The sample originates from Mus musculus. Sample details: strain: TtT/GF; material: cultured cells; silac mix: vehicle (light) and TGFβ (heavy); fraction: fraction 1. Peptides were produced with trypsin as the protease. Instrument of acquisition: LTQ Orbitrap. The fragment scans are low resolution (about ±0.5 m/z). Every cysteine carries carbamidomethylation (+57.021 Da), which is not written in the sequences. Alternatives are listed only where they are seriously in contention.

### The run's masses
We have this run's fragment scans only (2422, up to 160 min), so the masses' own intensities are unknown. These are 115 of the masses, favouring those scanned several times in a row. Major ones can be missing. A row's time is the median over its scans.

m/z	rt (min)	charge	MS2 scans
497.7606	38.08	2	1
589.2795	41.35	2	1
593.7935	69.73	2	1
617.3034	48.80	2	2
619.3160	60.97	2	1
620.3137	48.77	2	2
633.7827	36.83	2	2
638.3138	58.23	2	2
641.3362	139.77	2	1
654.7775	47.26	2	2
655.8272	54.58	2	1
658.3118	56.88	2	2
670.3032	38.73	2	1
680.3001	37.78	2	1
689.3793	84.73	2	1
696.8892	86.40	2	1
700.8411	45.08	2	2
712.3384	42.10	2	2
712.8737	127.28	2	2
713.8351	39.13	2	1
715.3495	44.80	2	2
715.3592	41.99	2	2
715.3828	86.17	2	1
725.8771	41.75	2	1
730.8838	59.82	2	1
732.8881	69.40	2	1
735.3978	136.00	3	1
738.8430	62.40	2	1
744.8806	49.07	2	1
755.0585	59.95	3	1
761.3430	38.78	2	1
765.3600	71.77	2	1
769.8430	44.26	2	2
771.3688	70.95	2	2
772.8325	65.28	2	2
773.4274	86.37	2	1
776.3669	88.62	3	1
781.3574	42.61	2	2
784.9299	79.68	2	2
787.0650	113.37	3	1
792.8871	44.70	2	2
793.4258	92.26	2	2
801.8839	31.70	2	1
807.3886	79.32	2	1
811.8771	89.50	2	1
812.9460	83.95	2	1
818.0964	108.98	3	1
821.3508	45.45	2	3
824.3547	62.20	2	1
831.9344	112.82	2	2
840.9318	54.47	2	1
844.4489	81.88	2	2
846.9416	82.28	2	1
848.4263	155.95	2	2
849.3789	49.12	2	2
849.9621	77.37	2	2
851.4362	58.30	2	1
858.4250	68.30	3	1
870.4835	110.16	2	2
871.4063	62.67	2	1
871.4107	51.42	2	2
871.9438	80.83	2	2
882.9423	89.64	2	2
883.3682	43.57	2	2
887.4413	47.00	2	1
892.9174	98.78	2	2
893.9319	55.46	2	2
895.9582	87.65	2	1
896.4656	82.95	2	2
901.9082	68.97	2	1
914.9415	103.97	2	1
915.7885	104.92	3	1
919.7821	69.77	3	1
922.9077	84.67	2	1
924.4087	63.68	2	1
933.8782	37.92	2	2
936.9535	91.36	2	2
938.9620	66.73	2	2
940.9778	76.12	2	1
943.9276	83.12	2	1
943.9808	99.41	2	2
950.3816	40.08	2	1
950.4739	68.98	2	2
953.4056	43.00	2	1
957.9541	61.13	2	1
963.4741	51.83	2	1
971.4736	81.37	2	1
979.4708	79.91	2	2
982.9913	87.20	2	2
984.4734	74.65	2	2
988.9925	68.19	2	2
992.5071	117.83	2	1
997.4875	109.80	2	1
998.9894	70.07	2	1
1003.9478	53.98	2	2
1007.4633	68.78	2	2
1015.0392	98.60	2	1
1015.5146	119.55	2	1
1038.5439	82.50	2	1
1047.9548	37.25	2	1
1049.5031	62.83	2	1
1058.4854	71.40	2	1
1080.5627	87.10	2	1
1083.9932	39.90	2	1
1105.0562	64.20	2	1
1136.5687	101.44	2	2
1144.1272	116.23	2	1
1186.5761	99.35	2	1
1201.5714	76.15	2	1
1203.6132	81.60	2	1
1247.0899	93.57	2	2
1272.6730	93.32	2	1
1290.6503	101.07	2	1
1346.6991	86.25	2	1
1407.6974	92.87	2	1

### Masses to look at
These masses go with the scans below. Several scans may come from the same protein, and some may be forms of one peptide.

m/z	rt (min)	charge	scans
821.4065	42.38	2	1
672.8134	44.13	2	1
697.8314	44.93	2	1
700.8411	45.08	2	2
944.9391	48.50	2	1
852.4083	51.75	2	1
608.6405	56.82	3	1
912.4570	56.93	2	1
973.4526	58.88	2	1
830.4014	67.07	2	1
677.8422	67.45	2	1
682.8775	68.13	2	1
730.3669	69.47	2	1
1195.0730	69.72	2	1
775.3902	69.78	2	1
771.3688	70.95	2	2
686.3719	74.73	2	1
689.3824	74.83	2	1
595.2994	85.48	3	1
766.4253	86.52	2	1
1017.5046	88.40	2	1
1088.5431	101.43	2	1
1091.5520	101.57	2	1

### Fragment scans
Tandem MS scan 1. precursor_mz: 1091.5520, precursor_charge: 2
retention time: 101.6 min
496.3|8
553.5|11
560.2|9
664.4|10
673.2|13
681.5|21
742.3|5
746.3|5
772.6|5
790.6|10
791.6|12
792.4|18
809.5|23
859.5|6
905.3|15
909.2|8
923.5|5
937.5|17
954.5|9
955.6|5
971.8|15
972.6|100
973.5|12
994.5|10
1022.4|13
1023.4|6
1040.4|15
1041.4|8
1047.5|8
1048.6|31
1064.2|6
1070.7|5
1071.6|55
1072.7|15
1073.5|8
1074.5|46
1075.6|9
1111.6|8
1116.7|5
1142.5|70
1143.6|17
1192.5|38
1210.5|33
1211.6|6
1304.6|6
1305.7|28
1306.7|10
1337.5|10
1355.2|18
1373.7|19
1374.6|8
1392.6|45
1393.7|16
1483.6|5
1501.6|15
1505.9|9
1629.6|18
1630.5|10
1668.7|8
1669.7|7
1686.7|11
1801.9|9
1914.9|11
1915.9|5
Interpreted peaks:
- y6, 681.5
- y7 +Q, 809.5
- y8 +Y, 972.6
- y9 +V, 1071.6
- y10 +A, 1142.5
- y11 +Y, 1305.7
- y12 +S, 1392.6
- y13 +L, 1505.9
- b7, 790.6
- b9 +SY, 1040.4
- b10 +A, 1111.6
- b11 +V, 1210.5
- b12 +Y, 1373.7
- b13 +Q, 1501.6
- b14 +Q, 1629.6
- b15 +G, 1686.7
- b16 +D, 1801.9
- b17 +L, 1914.9
- y6-NH3, 664.4
- y7-NH3, 792.4
- y8-H2O, 954.5
- b7-H2O, 772.6
- b8-H2O, 859.5
- b9-H2O, 1022.4
- b11-H2O, 1192.5
- b13-H2O, 1483.6
- y8-H2O M+1, 955.6
- y8 M+1, 973.5
- b9-H2O M+1, 1023.4
- b9 M+1, 1041.4
- y9 M+1, 1072.7
- y10 M+1, 1143.6
- b11 M+1, 1211.6
- y11 M+1, 1306.7
- b12 M+1, 1374.6
- y12 M+1, 1393.7
- b14 M+1, 1630.5
- b17 M+1, 1915.9
Ranking:
* VSVLDYLSYAVYQQGDLDK[Label:13C(6)] (99%)

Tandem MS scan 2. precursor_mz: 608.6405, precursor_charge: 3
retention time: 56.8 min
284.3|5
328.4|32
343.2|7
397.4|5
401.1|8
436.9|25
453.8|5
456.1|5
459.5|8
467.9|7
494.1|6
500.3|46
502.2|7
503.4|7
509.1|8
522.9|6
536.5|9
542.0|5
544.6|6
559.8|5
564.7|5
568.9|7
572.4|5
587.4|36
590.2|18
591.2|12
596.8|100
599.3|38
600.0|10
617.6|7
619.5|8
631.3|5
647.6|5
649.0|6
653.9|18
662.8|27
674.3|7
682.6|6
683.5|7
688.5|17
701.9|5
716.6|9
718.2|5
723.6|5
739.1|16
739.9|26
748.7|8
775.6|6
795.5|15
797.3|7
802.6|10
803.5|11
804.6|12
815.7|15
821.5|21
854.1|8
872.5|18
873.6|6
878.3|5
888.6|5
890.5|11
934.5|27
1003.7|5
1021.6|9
Interpreted peaks:
- y2 +FR[Label:13C(6)], 328.4
- y4 +GD, 500.3
- y5 +S, 587.4
- y6 +T, 688.5
- y7 +D, 803.5
- y8 +S, 890.5
- y12^2+, 683.5
- b7, 821.5
- b8 +I, 934.5
- b8^2+, 467.9
- b9 +S, 1021.6
- b10^2+ +D, 568.9
- b11^2+ +T, 619.5
- b12^2+ +S, 662.8
- y8-H2O^2+, 436.9
- y13-H2O^2+, 739.1
- y14-H2O^2+, 795.5
- b12-H2O^2+, 653.9
- y14^2+ or b7-NH3, 804.6
Ranking:
* TDLEK[Label:13C(6)]DIISDTSGDFR[Label:13C(6)] (99%)

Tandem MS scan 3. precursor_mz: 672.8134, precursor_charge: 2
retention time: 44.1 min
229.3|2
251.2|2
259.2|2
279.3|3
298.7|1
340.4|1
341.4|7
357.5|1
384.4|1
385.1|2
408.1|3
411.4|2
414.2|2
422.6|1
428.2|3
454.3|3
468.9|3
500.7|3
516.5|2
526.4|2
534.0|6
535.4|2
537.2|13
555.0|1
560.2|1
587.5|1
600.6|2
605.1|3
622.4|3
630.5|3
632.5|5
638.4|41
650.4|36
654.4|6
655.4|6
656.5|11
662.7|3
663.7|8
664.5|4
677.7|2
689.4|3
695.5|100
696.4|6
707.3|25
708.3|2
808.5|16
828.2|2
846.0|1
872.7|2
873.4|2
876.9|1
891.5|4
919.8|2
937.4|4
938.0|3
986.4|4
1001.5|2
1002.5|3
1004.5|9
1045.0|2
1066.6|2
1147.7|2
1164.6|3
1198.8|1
Interpreted peaks:
- y2 +CR[Label:13C(6)], 341.4
- y3 +I, 454.3
- y5 +PS, 638.4
- y6 +G, 695.5
- y7 +I, 808.5
- y8 +E, 937.4
- y9 +E, 1066.6
- y9^2+, 534.0
- b2 +DY, 279.3
- b3 +E, 408.1
- b4 +E, 537.2
- b5 +I, 650.4
- b6 +G, 707.3
- b8 +PS, 891.5
- b9 +I, 1004.5
- b10 +C, 1164.6
- b5-H2O, 632.5
- b6-H2O, 689.4
- b8-H2O, 873.4
- b9-H2O, 986.4
- a2, 251.2
- a5, 622.4
- precursor-H2O^2+, 663.7
- y6 M+1, 696.4
- b6 M+1, 708.3
Ranking:
* DYEEIGPSICR[Label:13C(6)] (99%)

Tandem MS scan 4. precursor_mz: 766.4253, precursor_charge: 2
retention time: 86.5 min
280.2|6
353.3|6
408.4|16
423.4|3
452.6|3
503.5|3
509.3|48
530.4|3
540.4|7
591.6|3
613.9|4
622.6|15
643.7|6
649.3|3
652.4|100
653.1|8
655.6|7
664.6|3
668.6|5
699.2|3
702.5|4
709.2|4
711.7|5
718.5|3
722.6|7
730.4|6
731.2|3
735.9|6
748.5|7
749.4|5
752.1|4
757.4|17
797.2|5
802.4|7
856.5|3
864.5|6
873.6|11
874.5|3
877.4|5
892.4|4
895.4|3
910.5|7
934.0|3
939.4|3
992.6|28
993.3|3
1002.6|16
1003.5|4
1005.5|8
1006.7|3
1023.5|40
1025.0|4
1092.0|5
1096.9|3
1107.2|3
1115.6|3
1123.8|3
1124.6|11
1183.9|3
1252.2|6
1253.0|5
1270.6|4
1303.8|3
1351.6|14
Interpreted peaks:
- y2 +VR[Label:13C(6)], 280.2
- y3 +Q, 408.4
- y4 +T, 509.3
- y5 +I, 622.6
- y7 +EL, 864.5
- y8 +Q, 992.6
- y11 +PDV, 1303.8
- y11^2+, 652.4
- b5, 540.4
- b8 +QEL, 910.5
- b9 +I, 1023.5
- b10 +T, 1124.6
- b12 +QV, 1351.6
- y6-NH3, 718.5
- b8-H2O, 892.4
- b9-H2O, 1005.5
- precursor-H2O^2+, 757.4
Ranking:
* DLPDVQELITQVR[Label:13C(6)] (99%)

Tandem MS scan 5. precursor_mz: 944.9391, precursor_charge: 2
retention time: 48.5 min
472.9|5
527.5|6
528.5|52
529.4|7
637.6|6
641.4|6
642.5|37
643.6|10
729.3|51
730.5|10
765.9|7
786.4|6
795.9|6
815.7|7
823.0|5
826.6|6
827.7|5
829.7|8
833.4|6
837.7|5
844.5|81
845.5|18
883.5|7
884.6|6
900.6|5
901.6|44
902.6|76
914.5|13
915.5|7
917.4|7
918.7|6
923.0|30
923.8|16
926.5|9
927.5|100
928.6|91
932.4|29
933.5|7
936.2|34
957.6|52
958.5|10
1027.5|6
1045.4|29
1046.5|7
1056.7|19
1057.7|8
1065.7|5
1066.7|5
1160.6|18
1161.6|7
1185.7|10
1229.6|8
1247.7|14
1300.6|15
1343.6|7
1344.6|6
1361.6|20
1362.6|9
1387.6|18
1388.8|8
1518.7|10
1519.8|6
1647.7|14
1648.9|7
Interpreted peaks:
- y4, 528.5
- y5 +N, 642.5
- y6 +S, 729.3
- y7 +D, 844.5
- y8 +L, 957.6
- y9 +V, 1056.7
- y10 +E, 1185.7
- y11 +D, 1300.6
- y12 +S, 1387.6
- y13 +M, 1518.7
- y14 +E, 1647.7
- b7, 833.4
- b8 +V, 932.4
- b9 +L, 1045.4
- b10 +D, 1160.6
- b11 +S, 1247.7
- b12 +N, 1361.6
- b8-H2O, 914.5
- b9-H2O, 1027.5
- b11-H2O, 1229.6
- b12-H2O, 1343.6
- precursor-H2O^2+, 936.2
- y4 M+1, 529.4
- y5 M+1, 643.6
- y6 M+1, 730.5
- y7 M+1, 845.5
- b8 M+1, 933.5
- y8 M+1, 958.5
- b9 M+1, 1046.5
- y9 M+1, 1057.7
- b10 M+1, 1161.6
- b12 M+1, 1362.6
- y13 M+1, 1519.8
- y14 M+1, 1648.9
Ranking:
* IQEMSDEVLDSNPYSR[Label:13C(6)] (99%)

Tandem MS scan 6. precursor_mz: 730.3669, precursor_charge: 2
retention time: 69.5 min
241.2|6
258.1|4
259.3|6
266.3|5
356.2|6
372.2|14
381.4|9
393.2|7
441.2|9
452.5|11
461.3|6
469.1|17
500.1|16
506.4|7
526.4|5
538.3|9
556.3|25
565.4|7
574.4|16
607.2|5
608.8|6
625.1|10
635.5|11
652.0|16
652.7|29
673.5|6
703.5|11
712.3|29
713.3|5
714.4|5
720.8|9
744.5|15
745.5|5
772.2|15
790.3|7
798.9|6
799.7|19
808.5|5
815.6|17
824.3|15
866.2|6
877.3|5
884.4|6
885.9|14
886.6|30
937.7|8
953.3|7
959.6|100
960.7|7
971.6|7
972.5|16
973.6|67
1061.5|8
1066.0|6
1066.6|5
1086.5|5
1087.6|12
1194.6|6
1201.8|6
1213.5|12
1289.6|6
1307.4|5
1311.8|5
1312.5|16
Interpreted peaks:
- y2 +LK[Label:13C(6)], 266.3
- y3 +D, 381.4
- y4 +A, 452.5
- y5 +I, 565.4
- y6 +S, 652.7
- y7 +F, 799.7
- y8 +S, 886.6
- y9 +S, 973.6
- y11 +DL, 1201.8
- b2 +EE, 259.3
- b5 +DLS, 574.4
- b7 +SF, 808.5
- b11, 1194.6
- y6-NH3, 635.5
- b2-H2O, 241.2
- b3-H2O, 356.2
- b4-H2O, 469.1
- b5-H2O, 556.3
- b7-H2O, 790.3
- b10-H2O, 1061.5
- b12-H2O, 1289.6
Ranking:
* EEDLSSFSIADLK[Label:13C(6)] (99%)

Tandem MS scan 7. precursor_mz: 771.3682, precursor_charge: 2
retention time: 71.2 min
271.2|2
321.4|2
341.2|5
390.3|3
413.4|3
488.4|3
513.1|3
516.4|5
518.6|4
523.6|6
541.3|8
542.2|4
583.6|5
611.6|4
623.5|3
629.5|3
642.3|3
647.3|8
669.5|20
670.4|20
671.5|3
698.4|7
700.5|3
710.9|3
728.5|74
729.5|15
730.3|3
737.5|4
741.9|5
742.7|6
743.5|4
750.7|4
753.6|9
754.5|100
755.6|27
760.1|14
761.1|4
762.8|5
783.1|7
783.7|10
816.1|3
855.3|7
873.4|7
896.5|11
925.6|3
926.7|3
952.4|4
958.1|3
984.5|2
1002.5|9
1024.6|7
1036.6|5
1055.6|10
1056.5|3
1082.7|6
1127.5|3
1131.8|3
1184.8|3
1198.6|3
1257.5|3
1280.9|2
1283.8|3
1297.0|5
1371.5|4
Interpreted peaks:
- y4, 541.3
- y5 +Q, 669.5
- y8 +CLI, 1055.6
- y9 +E, 1184.8
- b5, 647.3
- b7 +LI, 873.4
- b7-H2O, 855.3
- b8-NH3, 984.5
- y8 M+1, 1056.5
Ranking:
* EDLECLIQEQMK[Label:13C(6)] (99%)

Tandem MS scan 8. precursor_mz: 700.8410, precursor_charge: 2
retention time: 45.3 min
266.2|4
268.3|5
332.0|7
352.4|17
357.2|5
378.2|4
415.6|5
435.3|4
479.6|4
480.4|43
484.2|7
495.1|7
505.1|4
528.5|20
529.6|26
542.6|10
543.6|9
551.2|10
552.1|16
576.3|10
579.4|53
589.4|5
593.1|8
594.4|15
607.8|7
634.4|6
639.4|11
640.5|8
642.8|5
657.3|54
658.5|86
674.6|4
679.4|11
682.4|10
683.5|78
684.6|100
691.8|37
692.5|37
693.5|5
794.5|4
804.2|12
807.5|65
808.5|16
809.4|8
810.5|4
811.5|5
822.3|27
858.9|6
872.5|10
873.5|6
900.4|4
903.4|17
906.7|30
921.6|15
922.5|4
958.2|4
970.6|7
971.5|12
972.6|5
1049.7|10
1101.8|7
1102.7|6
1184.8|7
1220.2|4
Interpreted peaks:
- y3 +GNR[Label:13C(6)], 352.4
- y4 +Q, 480.4
- y5 +V, 579.4
- y6 +I, 692.5
- y7 +D, 807.5
- y8 +V, 906.7
- y10 +DY, 1184.8
- y10^2+, 593.1
- y11^2+ +E, 657.3
- b4, 495.1
- b5 +V, 594.4
- b7 +DI, 822.3
- b8 +V, 921.6
- b9 +Q, 1049.7
- b5-H2O, 576.3
- a7, 794.5
- precursor-H2O^2+, 691.8
- y6 M+1, 693.5
- y7 M+1, 808.5
- b8 M+1, 922.5
Ranking:
* SEDYVDIVQGNR[Label:13C(6)] (99%)

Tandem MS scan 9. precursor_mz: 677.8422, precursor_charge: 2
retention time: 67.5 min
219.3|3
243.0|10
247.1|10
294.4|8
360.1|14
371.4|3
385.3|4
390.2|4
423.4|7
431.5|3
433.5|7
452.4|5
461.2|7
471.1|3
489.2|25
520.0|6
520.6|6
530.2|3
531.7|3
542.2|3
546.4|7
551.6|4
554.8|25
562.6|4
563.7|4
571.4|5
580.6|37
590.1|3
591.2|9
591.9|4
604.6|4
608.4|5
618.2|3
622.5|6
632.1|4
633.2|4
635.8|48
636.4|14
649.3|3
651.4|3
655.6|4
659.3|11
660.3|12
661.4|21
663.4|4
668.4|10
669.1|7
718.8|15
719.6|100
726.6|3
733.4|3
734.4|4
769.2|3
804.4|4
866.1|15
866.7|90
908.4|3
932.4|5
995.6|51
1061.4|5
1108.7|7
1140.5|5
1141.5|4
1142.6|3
Interpreted peaks:
- y2 +LR[Label:13C(6)], 294.4
- y3 +E, 423.4
- y4 +Q, 551.6
- y5 +A, 622.5
- y6 +P, 719.6
- y7 +F, 866.7
- y8 +E, 995.6
- y9 +L, 1108.7
- y9^2+, 554.8
- b2 +DM, 247.1
- b3 +L, 360.1
- b4 +E, 489.2
- b5 +F, 636.4
- b6 +P, 733.4
- b7 +A, 804.4
- b8 +Q, 932.4
- b9 +E, 1061.4
- a4, 461.2
Ranking:
* DMLEFPAQELR[Label:13C(6)] (99%)

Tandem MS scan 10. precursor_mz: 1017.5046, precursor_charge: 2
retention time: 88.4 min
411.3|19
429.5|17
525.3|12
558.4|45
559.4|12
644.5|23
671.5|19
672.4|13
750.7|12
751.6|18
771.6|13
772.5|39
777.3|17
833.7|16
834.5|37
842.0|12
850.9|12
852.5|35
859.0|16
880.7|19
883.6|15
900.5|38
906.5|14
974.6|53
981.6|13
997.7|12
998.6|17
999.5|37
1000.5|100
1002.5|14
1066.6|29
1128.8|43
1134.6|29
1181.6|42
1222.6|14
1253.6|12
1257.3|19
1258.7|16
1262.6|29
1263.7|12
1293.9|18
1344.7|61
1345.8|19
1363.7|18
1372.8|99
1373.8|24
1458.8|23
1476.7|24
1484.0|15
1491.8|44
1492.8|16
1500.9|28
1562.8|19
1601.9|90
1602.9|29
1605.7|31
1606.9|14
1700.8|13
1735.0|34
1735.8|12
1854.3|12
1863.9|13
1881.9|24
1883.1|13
Interpreted peaks:
- y3 +EFK[Label:13C(6)], 429.5
- y4 +E, 558.4
- y5 +L, 671.5
- y6 +T, 772.5
- y7 +Q, 900.5
- y9 +LD, 1128.8
- y11 +DE, 1372.8
- y12 +Q, 1500.9
- y13 +T, 1601.9
- y14 +V, 1700.8
- y14^2+, 850.9
- b7, 777.3
- b8 +E, 906.5
- b10 +LD, 1134.6
- b11 +Q, 1262.6
- b12 +T, 1363.7
- b13 +L, 1476.7
- b14 +E, 1605.7
- b15 +E, 1735.0
- b16 +F, 1881.9
- y3-H2O, 411.3
- y8-H2O, 997.7
- y8-NH3, 998.6
- b6-H2O, 644.5
- b9-NH3, 1002.5
- b13-H2O, 1458.8
- b16-H2O, 1863.9
- y4 M+1, 559.4
- b11 M+1, 1263.7
- y11 M+1, 1373.8
- y13 M+1, 1602.9
- b14 M+1, 1606.9
- b15 M+1, 1735.8
- b16 M+1, 1883.1
Ranking:
* GYLVTQDELDQTLEEFK[Label:13C(6)] (99%)

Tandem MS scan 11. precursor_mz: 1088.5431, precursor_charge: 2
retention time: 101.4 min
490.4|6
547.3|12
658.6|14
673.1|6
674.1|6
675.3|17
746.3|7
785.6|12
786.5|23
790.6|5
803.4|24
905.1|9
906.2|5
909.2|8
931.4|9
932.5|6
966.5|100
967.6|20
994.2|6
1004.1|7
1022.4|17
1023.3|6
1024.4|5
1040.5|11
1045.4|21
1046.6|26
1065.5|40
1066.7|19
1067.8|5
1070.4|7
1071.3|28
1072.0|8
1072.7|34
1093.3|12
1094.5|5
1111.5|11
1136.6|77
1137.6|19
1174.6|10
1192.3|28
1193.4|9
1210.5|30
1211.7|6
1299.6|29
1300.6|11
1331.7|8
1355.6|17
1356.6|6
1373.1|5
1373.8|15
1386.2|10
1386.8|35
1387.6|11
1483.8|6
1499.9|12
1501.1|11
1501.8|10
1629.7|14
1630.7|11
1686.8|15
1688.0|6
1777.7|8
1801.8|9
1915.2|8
Against scan 1, the neutral mass is about 6.02 Da lighter. Shared peaks include scan 1's b7, b9, b10, b11, b12, b13, b15 and b16. Shifted by that mass: scan 1's y6 to 675.3, y7 to 803.4, y8 to 966.5, y9 to 1065.5, y10 to 1136.6.
Interpreted peaks:
- y4, 490.4
- y5 +G, 547.3
- y6 +Q, 675.3
- y7 +Q, 803.4
- y8 +Y, 966.5
- y9 +V, 1065.5
- y10 +A, 1136.6
- y11 +Y, 1299.6
- y12 +S, 1386.8
- y13 +L, 1499.9
- b7, 790.6
- b9 +SY, 1040.5
- b10 +A, 1111.5
- b11 +V, 1210.5
- b12 +Y, 1373.8
- b13 +Q, 1501.8
- b15 +QG, 1686.8
- b16 +D, 1801.8
- b12-H2O, 1355.6
- b13-H2O, 1483.8
- y8 M+1, 967.6
- y9 M+1, 1066.7
- y10 M+1, 1137.6
- b11 M+1, 1211.7
- y11 M+1, 1300.6
- b12-H2O M+1, 1356.6
- b15 M+1, 1688.0
Ranking:
* VSVLDYLSYAVYQQGDLDK (99%)

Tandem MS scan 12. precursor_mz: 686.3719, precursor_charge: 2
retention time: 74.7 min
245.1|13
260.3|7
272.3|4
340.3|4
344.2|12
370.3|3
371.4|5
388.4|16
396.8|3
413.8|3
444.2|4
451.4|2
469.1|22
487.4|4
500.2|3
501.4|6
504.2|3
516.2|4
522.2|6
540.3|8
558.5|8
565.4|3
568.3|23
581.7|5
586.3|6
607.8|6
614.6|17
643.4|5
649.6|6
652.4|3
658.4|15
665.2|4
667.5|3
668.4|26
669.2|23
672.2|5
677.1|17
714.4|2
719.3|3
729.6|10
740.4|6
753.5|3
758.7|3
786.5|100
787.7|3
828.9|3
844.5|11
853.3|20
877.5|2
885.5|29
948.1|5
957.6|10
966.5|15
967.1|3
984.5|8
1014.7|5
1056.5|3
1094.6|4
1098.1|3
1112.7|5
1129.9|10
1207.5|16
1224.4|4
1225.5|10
Interpreted peaks:
- y2 +LK, 260.3
- y3 +Q, 388.4
- y4 +L, 501.4
- y5 +L, 614.6
- y6 +D, 729.6
- y7 +G, 786.5
- y8 +V, 885.5
- y9 +E, 1014.7
- y10 +D, 1129.9
- y10^2+, 565.4
- b4, 487.4
- b5 +V, 586.3
- b6 +G, 643.4
- b9 +DLL, 984.5
- b11 +QL, 1225.5
- y3-H2O, 370.3
- b3-H2O, 340.3
- b4-H2O, 469.1
- b5-H2O, 568.3
- b7-H2O, 740.4
- b8-H2O, 853.3
- b9-H2O, 966.5
- b10-H2O, 1094.6
- b11-H2O, 1207.5
- a5, 558.5
- y7 M+1, 787.7
Ranking:
* EIDEVGDLLQLK (99%)

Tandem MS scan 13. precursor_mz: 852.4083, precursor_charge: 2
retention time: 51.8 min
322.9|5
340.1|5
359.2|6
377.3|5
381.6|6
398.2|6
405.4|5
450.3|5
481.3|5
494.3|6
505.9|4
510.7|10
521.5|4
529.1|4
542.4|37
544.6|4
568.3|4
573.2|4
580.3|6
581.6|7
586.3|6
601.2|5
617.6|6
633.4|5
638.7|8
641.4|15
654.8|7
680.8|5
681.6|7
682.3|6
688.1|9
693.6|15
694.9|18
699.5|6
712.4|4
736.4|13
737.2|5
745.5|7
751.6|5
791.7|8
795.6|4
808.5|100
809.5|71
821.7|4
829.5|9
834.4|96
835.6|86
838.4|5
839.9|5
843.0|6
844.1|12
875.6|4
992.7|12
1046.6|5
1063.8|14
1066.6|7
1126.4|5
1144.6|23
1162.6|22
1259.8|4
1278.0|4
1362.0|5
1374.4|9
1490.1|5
Interpreted peaks:
- y4, 542.4
- y7 +SSI, 829.5
- y8 +Y, 992.7
- y9 +A, 1063.8
- y12^2+ +PDV, 688.1
- y13^2+ +D, 745.5
- b6, 641.4
- b7 +A, 712.4
- b8 +Y, 875.6
- y9-NH3, 1046.6
- y13-H2O^2+, 736.4
- b11-H2O, 1144.6
- y10 or b11, 1162.6
Ranking:
* DVDPDVAYSSIPYEK[Label:13C(6)] (99%)

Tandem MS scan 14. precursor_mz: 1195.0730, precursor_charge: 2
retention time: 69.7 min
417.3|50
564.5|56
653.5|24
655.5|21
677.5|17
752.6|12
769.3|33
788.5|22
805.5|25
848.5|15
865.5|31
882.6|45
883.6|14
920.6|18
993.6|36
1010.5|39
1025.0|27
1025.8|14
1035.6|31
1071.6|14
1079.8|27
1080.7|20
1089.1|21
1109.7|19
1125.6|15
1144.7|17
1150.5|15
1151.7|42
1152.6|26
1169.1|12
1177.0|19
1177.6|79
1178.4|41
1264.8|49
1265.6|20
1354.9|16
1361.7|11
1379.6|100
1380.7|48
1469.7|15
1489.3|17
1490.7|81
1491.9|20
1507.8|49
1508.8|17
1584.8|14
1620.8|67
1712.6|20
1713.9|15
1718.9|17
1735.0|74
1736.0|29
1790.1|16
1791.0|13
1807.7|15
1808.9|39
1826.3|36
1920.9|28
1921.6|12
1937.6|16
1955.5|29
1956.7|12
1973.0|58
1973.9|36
Interpreted peaks:
- y3 +YTK[Label:13C(6)], 417.3
- y4 +F, 564.5
- y5 +L, 677.5
- y6 +Q, 805.5
- y7 +D, 920.6
- y8 +D, 1035.6
- y9 +D, 1150.5
- y10 +N, 1264.8
- y11 +D, 1379.6
- y12 +Q, 1507.8
- y13 +L, 1620.8
- y14 +N, 1735.0
- y15 +W, 1920.9
- y16^2+ +Q, 1025.0
- y17^2+ +Q, 1089.1
- b5, 655.5
- b6 +N, 769.3
- b7 +L, 882.6
- b8 +Q, 1010.5
- b9 +D, 1125.6
- b12 +NDD, 1469.7
- b13 +D, 1584.8
- b16 +QLF, 1973.0
- y6-NH3, 788.5
- y11-H2O, 1361.7
- y12-NH3, 1490.7
- b6-NH3, 752.6
- b7-NH3, 865.5
- b8-NH3, 993.6
- b15-NH3, 1808.9
- b7 M+1, 883.6
- y10 M+1, 1265.6
- y11 M+1, 1380.7
- y12-NH3 M+1, 1491.9
- y12 M+1, 1508.8
- y14 M+1, 1736.0
- b16 M+1, 1973.9
Ranking:
* LVQQWNLQDNDDDQLFYTK[Label:13C(6)] (99%)

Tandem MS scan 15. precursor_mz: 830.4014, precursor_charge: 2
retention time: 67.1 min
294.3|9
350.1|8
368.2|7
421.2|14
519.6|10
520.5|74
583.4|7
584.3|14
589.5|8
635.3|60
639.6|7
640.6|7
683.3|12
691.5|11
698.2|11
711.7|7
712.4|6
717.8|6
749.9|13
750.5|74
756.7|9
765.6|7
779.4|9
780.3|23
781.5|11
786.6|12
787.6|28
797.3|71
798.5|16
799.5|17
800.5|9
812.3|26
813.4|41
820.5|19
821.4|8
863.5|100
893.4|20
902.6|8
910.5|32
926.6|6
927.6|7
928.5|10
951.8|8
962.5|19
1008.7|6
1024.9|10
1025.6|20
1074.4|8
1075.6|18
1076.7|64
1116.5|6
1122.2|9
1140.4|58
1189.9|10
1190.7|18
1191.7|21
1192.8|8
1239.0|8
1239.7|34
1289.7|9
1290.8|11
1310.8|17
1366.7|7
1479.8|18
Interpreted peaks:
- y2 +LR[Label:13C(6)], 294.3
- y4 +PE, 520.5
- y5 +D, 635.3
- y6 +D, 750.5
- y7 +L, 863.5
- y8 +V, 962.5
- y9 +N, 1076.7
- y10 +Y, 1239.7
- y11 +A, 1310.8
- y12^2+ +A, 691.5
- b3 +DYA, 350.1
- b4 +A, 421.2
- b5 +Y, 584.3
- b6 +N, 698.2
- b7 +V, 797.3
- b8 +L, 910.5
- b9 +D, 1025.6
- b10 +D, 1140.4
- b12 +PE, 1366.7
- b13 +L, 1479.8
- b7-H2O, 779.4
- b7-NH3, 780.3
- b8-NH3, 893.4
- b9-NH3, 1008.7
- b7-NH3 M+1, 781.5
- b7 M+1, 798.5
Ranking:
* DYAAYNVLDDPELR[Label:13C(6)] (99%)

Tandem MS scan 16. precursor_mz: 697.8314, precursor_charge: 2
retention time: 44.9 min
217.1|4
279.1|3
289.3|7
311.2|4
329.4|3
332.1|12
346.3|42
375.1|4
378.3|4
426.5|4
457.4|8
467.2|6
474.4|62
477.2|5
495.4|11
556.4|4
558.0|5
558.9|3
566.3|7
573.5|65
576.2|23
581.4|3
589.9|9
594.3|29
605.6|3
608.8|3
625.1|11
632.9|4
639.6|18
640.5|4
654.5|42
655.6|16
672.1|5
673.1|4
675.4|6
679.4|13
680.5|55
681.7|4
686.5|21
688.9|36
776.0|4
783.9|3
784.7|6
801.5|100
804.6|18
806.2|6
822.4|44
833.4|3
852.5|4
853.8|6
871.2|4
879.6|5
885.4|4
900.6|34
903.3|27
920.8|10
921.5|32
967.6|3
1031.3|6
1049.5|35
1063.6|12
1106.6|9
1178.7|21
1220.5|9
Compared with scan 8, the neutral mass is about 6.02 Da lighter. Recurring here: scan 8's b4, b5, b7, b8 and b9. Shifted by that mass: scan 8's y3 to 346.3, y4 to 474.4, y5 to 573.5, y6 to 686.5, y7 to 801.5.
Interpreted peaks:
- y2 +NR, 289.3
- y3 +G, 346.3
- y4 +Q, 474.4
- y5 +V, 573.5
- y6 +I, 686.5
- y7 +D, 801.5
- y8 +V, 900.6
- y9 +Y, 1063.6
- y10 +D, 1178.7
- y10^2+, 589.9
- y11^2+ +E, 654.5
- b2 +SE, 217.1
- b3 +D, 332.1
- b4 +Y, 495.4
- b5 +V, 594.3
- b7 +DI, 822.4
- b8 +V, 921.5
- b9 +Q, 1049.5
- b10 +G, 1106.6
- b11 +N, 1220.5
- y5-NH3, 556.4
- b4-H2O, 477.2
- b5-H2O, 576.2
- a4, 467.2
- a5, 566.3
- precursor-H2O^2+, 688.9
Ranking:
* SEDYVDIVQGNR (99%)

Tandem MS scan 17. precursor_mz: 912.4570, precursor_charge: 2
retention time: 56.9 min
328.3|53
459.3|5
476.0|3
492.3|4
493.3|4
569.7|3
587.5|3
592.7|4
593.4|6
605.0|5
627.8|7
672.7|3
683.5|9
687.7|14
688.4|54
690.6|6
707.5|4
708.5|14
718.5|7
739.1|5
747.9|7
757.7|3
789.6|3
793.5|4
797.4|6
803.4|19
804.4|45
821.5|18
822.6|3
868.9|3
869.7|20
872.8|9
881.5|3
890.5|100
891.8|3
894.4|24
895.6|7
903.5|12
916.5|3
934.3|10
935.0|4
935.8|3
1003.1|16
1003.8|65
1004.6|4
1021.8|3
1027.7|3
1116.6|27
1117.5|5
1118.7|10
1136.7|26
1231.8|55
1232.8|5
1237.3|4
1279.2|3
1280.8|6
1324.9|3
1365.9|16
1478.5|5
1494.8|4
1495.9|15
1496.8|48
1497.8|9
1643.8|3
The same neutral mass as scan 2, in a different charge state and at about the same time. Shared peaks include scan 2's b8, b9, y2, y5, y6, y7, y8 and y12^2+.
Interpreted peaks:
- y2 +FR[Label:13C(6)], 328.3
- y5 +SGD, 587.5
- y6 +T, 688.4
- y7 +D, 803.4
- y8 +S, 890.5
- y9 +I, 1003.8
- y10 +I, 1116.6
- y11 +D, 1231.8
- y12 +K[Label:13C(6)], 1365.9
- y12^2+, 683.5
- y13 +E, 1494.8
- y13^2+, 747.9
- b4, 459.3
- b5 +K[Label:13C(6)], 593.4
- b6 +D, 708.5
- b7 +I, 821.5
- b8 +I, 934.3
- b9 +S, 1021.8
- b10 +D, 1136.7
- b12 +TS, 1324.9
- b14 +GD, 1496.8
- b15 +F, 1643.8
- b6-H2O, 690.6
- b8-H2O, 916.5
- b10-H2O, 1118.7
- a7, 793.5
- y14^2+ or b7-NH3, 804.4
- precursor-H2O^2+, 903.5
- b7 M+1, 822.6
- y10 M+1, 1117.5
- y11 M+1, 1232.8
- b14 M+1, 1497.8
Ranking:
* TDLEK[Label:13C(6)]DIISDTSGDFR[Label:13C(6)] (99%)

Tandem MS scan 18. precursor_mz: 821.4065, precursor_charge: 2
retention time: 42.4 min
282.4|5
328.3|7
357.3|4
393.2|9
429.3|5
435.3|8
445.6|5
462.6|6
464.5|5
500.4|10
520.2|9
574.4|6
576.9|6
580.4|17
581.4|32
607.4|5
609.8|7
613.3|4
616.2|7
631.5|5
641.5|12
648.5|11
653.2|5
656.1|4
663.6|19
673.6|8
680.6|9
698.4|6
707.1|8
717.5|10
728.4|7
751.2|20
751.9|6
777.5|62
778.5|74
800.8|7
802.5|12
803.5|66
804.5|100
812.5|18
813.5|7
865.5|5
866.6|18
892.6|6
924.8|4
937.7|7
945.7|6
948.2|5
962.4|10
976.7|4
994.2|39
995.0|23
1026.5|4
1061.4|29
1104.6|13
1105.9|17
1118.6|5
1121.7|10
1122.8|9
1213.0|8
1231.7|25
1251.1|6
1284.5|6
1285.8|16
Interpreted peaks:
- y2 +EK[Label:13C(6)], 282.4
- y5 +GLE, 581.4
- y6 +V, 680.6
- y8 +DA, 866.6
- y9 +A, 937.7
- y10 +G, 994.2
- y12 +YQ, 1285.8
- b3 +IDQ, 357.3
- b4 +Y, 520.2
- b5 +Q, 648.5
- b9, 962.4
- b10 +V, 1061.4
- b11 +G, 1118.6
- b12 +L, 1231.7
- y3-H2O, 393.2
- y11-H2O, 1104.6
- precursor-H2O^2+, 812.5
Ranking:
* IDQYQGADAVGLEEK[Label:13C(6)] (99%)

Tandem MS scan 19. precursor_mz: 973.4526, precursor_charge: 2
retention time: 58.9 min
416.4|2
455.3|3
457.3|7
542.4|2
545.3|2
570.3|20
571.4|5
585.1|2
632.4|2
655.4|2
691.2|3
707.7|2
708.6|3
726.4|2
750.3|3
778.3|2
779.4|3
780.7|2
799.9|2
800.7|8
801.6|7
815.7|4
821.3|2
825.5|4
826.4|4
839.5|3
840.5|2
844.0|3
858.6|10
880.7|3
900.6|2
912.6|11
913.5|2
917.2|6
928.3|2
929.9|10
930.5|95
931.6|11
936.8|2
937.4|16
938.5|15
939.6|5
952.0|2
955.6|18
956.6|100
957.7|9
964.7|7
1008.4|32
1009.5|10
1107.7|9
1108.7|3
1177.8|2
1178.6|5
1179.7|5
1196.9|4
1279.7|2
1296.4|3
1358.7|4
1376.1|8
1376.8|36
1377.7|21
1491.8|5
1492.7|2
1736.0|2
Interpreted peaks:
- y4, 545.3
- y5 +S, 632.4
- y6 +F, 779.4
- y8 +GT, 937.4
- y9 +A, 1008.4
- y10 +V, 1107.7
- y11 +A, 1178.6
- y12 +T, 1279.7
- y13 +P, 1376.8
- y14 +D, 1491.8
- y17^2+ +PDE, 917.2
- b4, 455.3
- b5 +D, 570.3
- b8 +PTA, 839.5
- y13-H2O, 1358.7
- b7-H2O, 750.3
- b8-H2O, 821.3
- a5, 542.4
- precursor-H2O^2+, 964.7
- b5 M+1, 571.4
- y10 M+1, 1108.7
- y13 M+1, 1377.7
- y14 M+1, 1492.7
Ranking:
* LPDEDPTAVAGTFSCTMK[Label:13C(6)] (99%)

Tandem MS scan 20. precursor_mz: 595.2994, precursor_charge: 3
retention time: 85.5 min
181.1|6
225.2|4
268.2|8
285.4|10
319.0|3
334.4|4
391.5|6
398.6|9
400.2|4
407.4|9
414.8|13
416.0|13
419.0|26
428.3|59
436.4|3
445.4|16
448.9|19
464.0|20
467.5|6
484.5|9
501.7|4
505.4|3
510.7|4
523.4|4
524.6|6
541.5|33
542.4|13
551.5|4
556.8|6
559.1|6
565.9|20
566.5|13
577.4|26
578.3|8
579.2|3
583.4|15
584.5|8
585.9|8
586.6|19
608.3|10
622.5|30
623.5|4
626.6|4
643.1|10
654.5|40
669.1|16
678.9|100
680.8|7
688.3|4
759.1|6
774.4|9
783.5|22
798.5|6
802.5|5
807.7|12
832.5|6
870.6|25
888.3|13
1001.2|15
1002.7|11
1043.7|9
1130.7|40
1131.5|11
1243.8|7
Interpreted peaks:
- y2 +SR[Label:13C(6)], 268.2
- y3 +C, 428.3
- y4 +I, 541.5
- y5 +I, 654.5
- y6 +E, 783.5
- y7^2+ +I, 448.9
- y8^2+ +L, 505.4
- y14^2+, 807.7
- b7, 688.3
- b11, 1130.7
- b11^2+, 565.9
- b12 +I, 1243.8
- b12^2+, 622.5
- b13^2+ +I, 678.9
- b14^2+ +C, 759.1
- b15^2+ +S, 802.5
- y4-H2O, 523.4
- y14-H2O^2+, 798.5
- y4 M+1, 542.4
- b11 M+1, 1131.5
Ranking:
* GLGTDEDSLIEIICSR[Label:13C(6)] (99%)

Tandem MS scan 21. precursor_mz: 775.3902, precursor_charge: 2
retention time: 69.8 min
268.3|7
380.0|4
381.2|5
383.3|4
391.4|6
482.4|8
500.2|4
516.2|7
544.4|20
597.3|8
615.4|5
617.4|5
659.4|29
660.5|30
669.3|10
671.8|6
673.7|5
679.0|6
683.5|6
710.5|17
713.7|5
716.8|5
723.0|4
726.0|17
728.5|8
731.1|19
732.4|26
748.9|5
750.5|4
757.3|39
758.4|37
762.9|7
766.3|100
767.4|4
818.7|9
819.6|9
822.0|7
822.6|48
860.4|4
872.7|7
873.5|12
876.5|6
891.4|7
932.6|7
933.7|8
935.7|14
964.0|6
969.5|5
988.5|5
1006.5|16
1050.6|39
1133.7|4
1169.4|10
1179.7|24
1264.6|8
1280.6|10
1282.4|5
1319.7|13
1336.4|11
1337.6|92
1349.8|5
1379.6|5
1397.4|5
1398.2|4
Interpreted peaks:
- y2 +DK[Label:13C(6)], 268.3
- y3 +I, 381.2
- y4 +Y, 544.4
- y5 +D, 659.4
- y6 +Y, 822.6
- y7 +L, 935.7
- y8 +D, 1050.6
- y9 +E, 1179.7
- y10 +T, 1280.6
- y11 +G, 1337.6
- y11^2+, 669.3
- y12^2+ +L, 726.0
- b5, 500.2
- b6 +D, 615.4
- b7 +L, 728.5
- b8 +Y, 891.4
- b9 +D, 1006.5
- b10 +Y, 1169.4
- y11-H2O, 1319.7
- y11-H2O^2+, 660.5
- b5-H2O, 482.4
- b6-H2O, 597.3
- b7-H2O, 710.5
- b8-H2O, 873.5
- b9-H2O, 988.5
- b11-H2O, 1264.6
- b12-H2O, 1379.6
- precursor-H2O^2+, 766.3
Ranking:
* VLGTEDLYDYIDK[Label:13C(6)] (99%)

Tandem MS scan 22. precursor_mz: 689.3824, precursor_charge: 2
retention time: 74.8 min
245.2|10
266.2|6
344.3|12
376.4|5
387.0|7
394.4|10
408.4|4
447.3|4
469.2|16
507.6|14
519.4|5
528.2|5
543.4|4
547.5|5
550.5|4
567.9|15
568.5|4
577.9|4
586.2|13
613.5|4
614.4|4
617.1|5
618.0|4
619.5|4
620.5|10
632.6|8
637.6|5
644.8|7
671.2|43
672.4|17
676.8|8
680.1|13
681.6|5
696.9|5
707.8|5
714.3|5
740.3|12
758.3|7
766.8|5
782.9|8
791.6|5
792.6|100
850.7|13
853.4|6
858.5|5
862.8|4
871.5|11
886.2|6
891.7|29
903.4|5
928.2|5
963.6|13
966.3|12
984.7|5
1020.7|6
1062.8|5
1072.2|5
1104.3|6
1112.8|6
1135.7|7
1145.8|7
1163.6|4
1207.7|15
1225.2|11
Compared with scan 12, this peptide measures about 6.02 Da heavier. Shared peaks include scan 12's b5 and b9. Shifted by that mass: that scan's y2 to 266.2, y3 to 394.4, y4 to 507.6, y5 to 620.5, y7 to 792.6.
Interpreted peaks:
- y2 +LK[Label:13C(6)], 266.2
- y3 +Q, 394.4
- y4 +L, 507.6
- y5 +L, 620.5
- y7 +GD, 792.6
- y8 +V, 891.7
- y9 +E, 1020.7
- y10 +D, 1135.7
- b5, 586.2
- b7 +GD, 758.3
- b8 +L, 871.5
- b9 +L, 984.7
- b10 +Q, 1112.8
- y3-H2O, 376.4
- b4-H2O, 469.2
- b7-H2O, 740.3
- b8-H2O, 853.4
- b11-H2O, 1207.7
Ranking:
* EIDEVGDLLQLK[Label:13C(6)] (99%)

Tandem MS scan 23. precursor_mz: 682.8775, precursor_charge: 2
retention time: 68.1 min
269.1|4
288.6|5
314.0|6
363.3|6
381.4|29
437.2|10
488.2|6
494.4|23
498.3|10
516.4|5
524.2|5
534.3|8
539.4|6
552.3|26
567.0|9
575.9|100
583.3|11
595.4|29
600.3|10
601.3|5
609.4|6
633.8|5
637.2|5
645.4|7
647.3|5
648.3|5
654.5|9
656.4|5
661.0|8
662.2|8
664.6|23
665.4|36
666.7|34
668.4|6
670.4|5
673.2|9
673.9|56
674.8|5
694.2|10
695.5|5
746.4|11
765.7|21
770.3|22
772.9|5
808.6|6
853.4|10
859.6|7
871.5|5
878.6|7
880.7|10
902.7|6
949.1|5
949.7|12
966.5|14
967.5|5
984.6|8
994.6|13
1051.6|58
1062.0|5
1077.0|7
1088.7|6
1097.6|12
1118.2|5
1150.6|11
Interpreted peaks:
- y3 +LSR[Label:13C(6)], 381.4
- y4 +I, 494.4
- y5 +T, 595.4
- y6 +A, 666.7
- y7 +V, 765.7
- y8 +D, 880.7
- y9 +N, 994.6
- y10 +G, 1051.6
- y11 +V, 1150.6
- y11^2+, 575.9
- b6, 600.3
- b8 +VA, 770.3
- b9 +T, 871.5
- b10 +I, 984.6
- b11 +L, 1097.6
- y3-H2O, 363.3
- y11-H2O^2+, 567.0
- b6-NH3, 583.3
- b9-H2O, 853.4
- b10-H2O, 966.5
- precursor-H2O^2+, 673.9
- b6 M+1, 601.3
Ranking:
* DVVGNDVATILSR[Label:13C(6)] (99%)

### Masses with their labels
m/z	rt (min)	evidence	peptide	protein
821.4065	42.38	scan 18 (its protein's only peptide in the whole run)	IDQYQGADAVGLEEK[Label:13C(6)]	Txnl1 (rests on one peptide)
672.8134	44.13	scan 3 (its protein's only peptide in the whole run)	DYEEIGPSICR[Label:13C(6)]	Actr3 (rests on one peptide)
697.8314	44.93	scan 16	SEDYVDIVQGNR	Plod2
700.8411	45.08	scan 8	SEDYVDIVQGNR[Label:13C(6)]	Plod2
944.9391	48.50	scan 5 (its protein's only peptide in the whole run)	IQEMSDEVLDSNPYSR[Label:13C(6)]	Uba5 (rests on one peptide)
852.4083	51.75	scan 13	DVDPDVAYSSIPYEK[Label:13C(6)]	Lta4h
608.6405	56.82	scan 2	TDLEK[Label:13C(6)]DIISDTSGDFR[Label:13C(6)]	Anxa2
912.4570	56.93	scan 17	TDLEK[Label:13C(6)]DIISDTSGDFR[Label:13C(6)]	Anxa2
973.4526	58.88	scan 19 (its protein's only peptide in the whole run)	LPDEDPTAVAGTFSCTMK[Label:13C(6)]	Copg2 (rests on one peptide)
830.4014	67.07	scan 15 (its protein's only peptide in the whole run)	DYAAYNVLDDPELR[Label:13C(6)]	Glrx5 (rests on one peptide)
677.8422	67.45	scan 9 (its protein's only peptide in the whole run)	DMLEFPAQELR[Label:13C(6)]	Supt5h (rests on one peptide)
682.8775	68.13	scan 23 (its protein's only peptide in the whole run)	DVVGNDVATILSR[Label:13C(6)]	Wasf2 (rests on one peptide)
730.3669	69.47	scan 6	EEDLSSFSIADLK[Label:13C(6)]	Lta4h
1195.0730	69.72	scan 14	LVQQWNLQDNDDDQLFYTK[Label:13C(6)]	Plod2
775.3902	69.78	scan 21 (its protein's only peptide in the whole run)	VLGTEDLYDYIDK[Label:13C(6)]	Csnk2a1 (rests on one peptide)
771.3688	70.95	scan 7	EDLECLIQEQMK[Label:13C(6)]	Add3
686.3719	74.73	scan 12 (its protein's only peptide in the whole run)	EIDEVGDLLQLK	Sptlc2 (rests on one peptide)
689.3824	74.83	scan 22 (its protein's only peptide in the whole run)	EIDEVGDLLQLK[Label:13C(6)]	Sptlc2 (rests on one peptide)
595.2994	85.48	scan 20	GLGTDEDSLIEIICSR[Label:13C(6)]	Anxa2
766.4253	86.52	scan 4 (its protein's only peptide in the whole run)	DLPDVQELITQVR[Label:13C(6)]	Srp68 (rests on one peptide)
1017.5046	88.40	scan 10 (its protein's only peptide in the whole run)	GYLVTQDELDQTLEEFK[Label:13C(6)]	Polr2e (rests on one peptide)
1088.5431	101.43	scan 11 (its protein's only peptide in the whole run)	VSVLDYLSYAVYQQGDLDK	P4ha1 (rests on one peptide)
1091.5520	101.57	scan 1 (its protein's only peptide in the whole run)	VSVLDYLSYAVYQQGDLDK[Label:13C(6)]	P4ha1 (rests on one peptide)

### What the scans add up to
- Scans 2, 17 and 20: 2 peptides of Annexin A2 (Anxa2, P07356). These scans cover residues 120-135 and 153-168 of its 339 residues.
- Scans 6 and 13: 2 peptides of Leukotriene A-4 hydrolase (Lta4h, P24527). These scans cover residues 372-386 and 481-493 of its 611 residues.
- Scans 8, 14 and 16: 2 peptides of Procollagen-lysine,2-oxoglutarate 5-dioxygenase 2 (Plod2, Q9R0B9). These scans cover residues 179-197 and 441-452 of its 737 residues.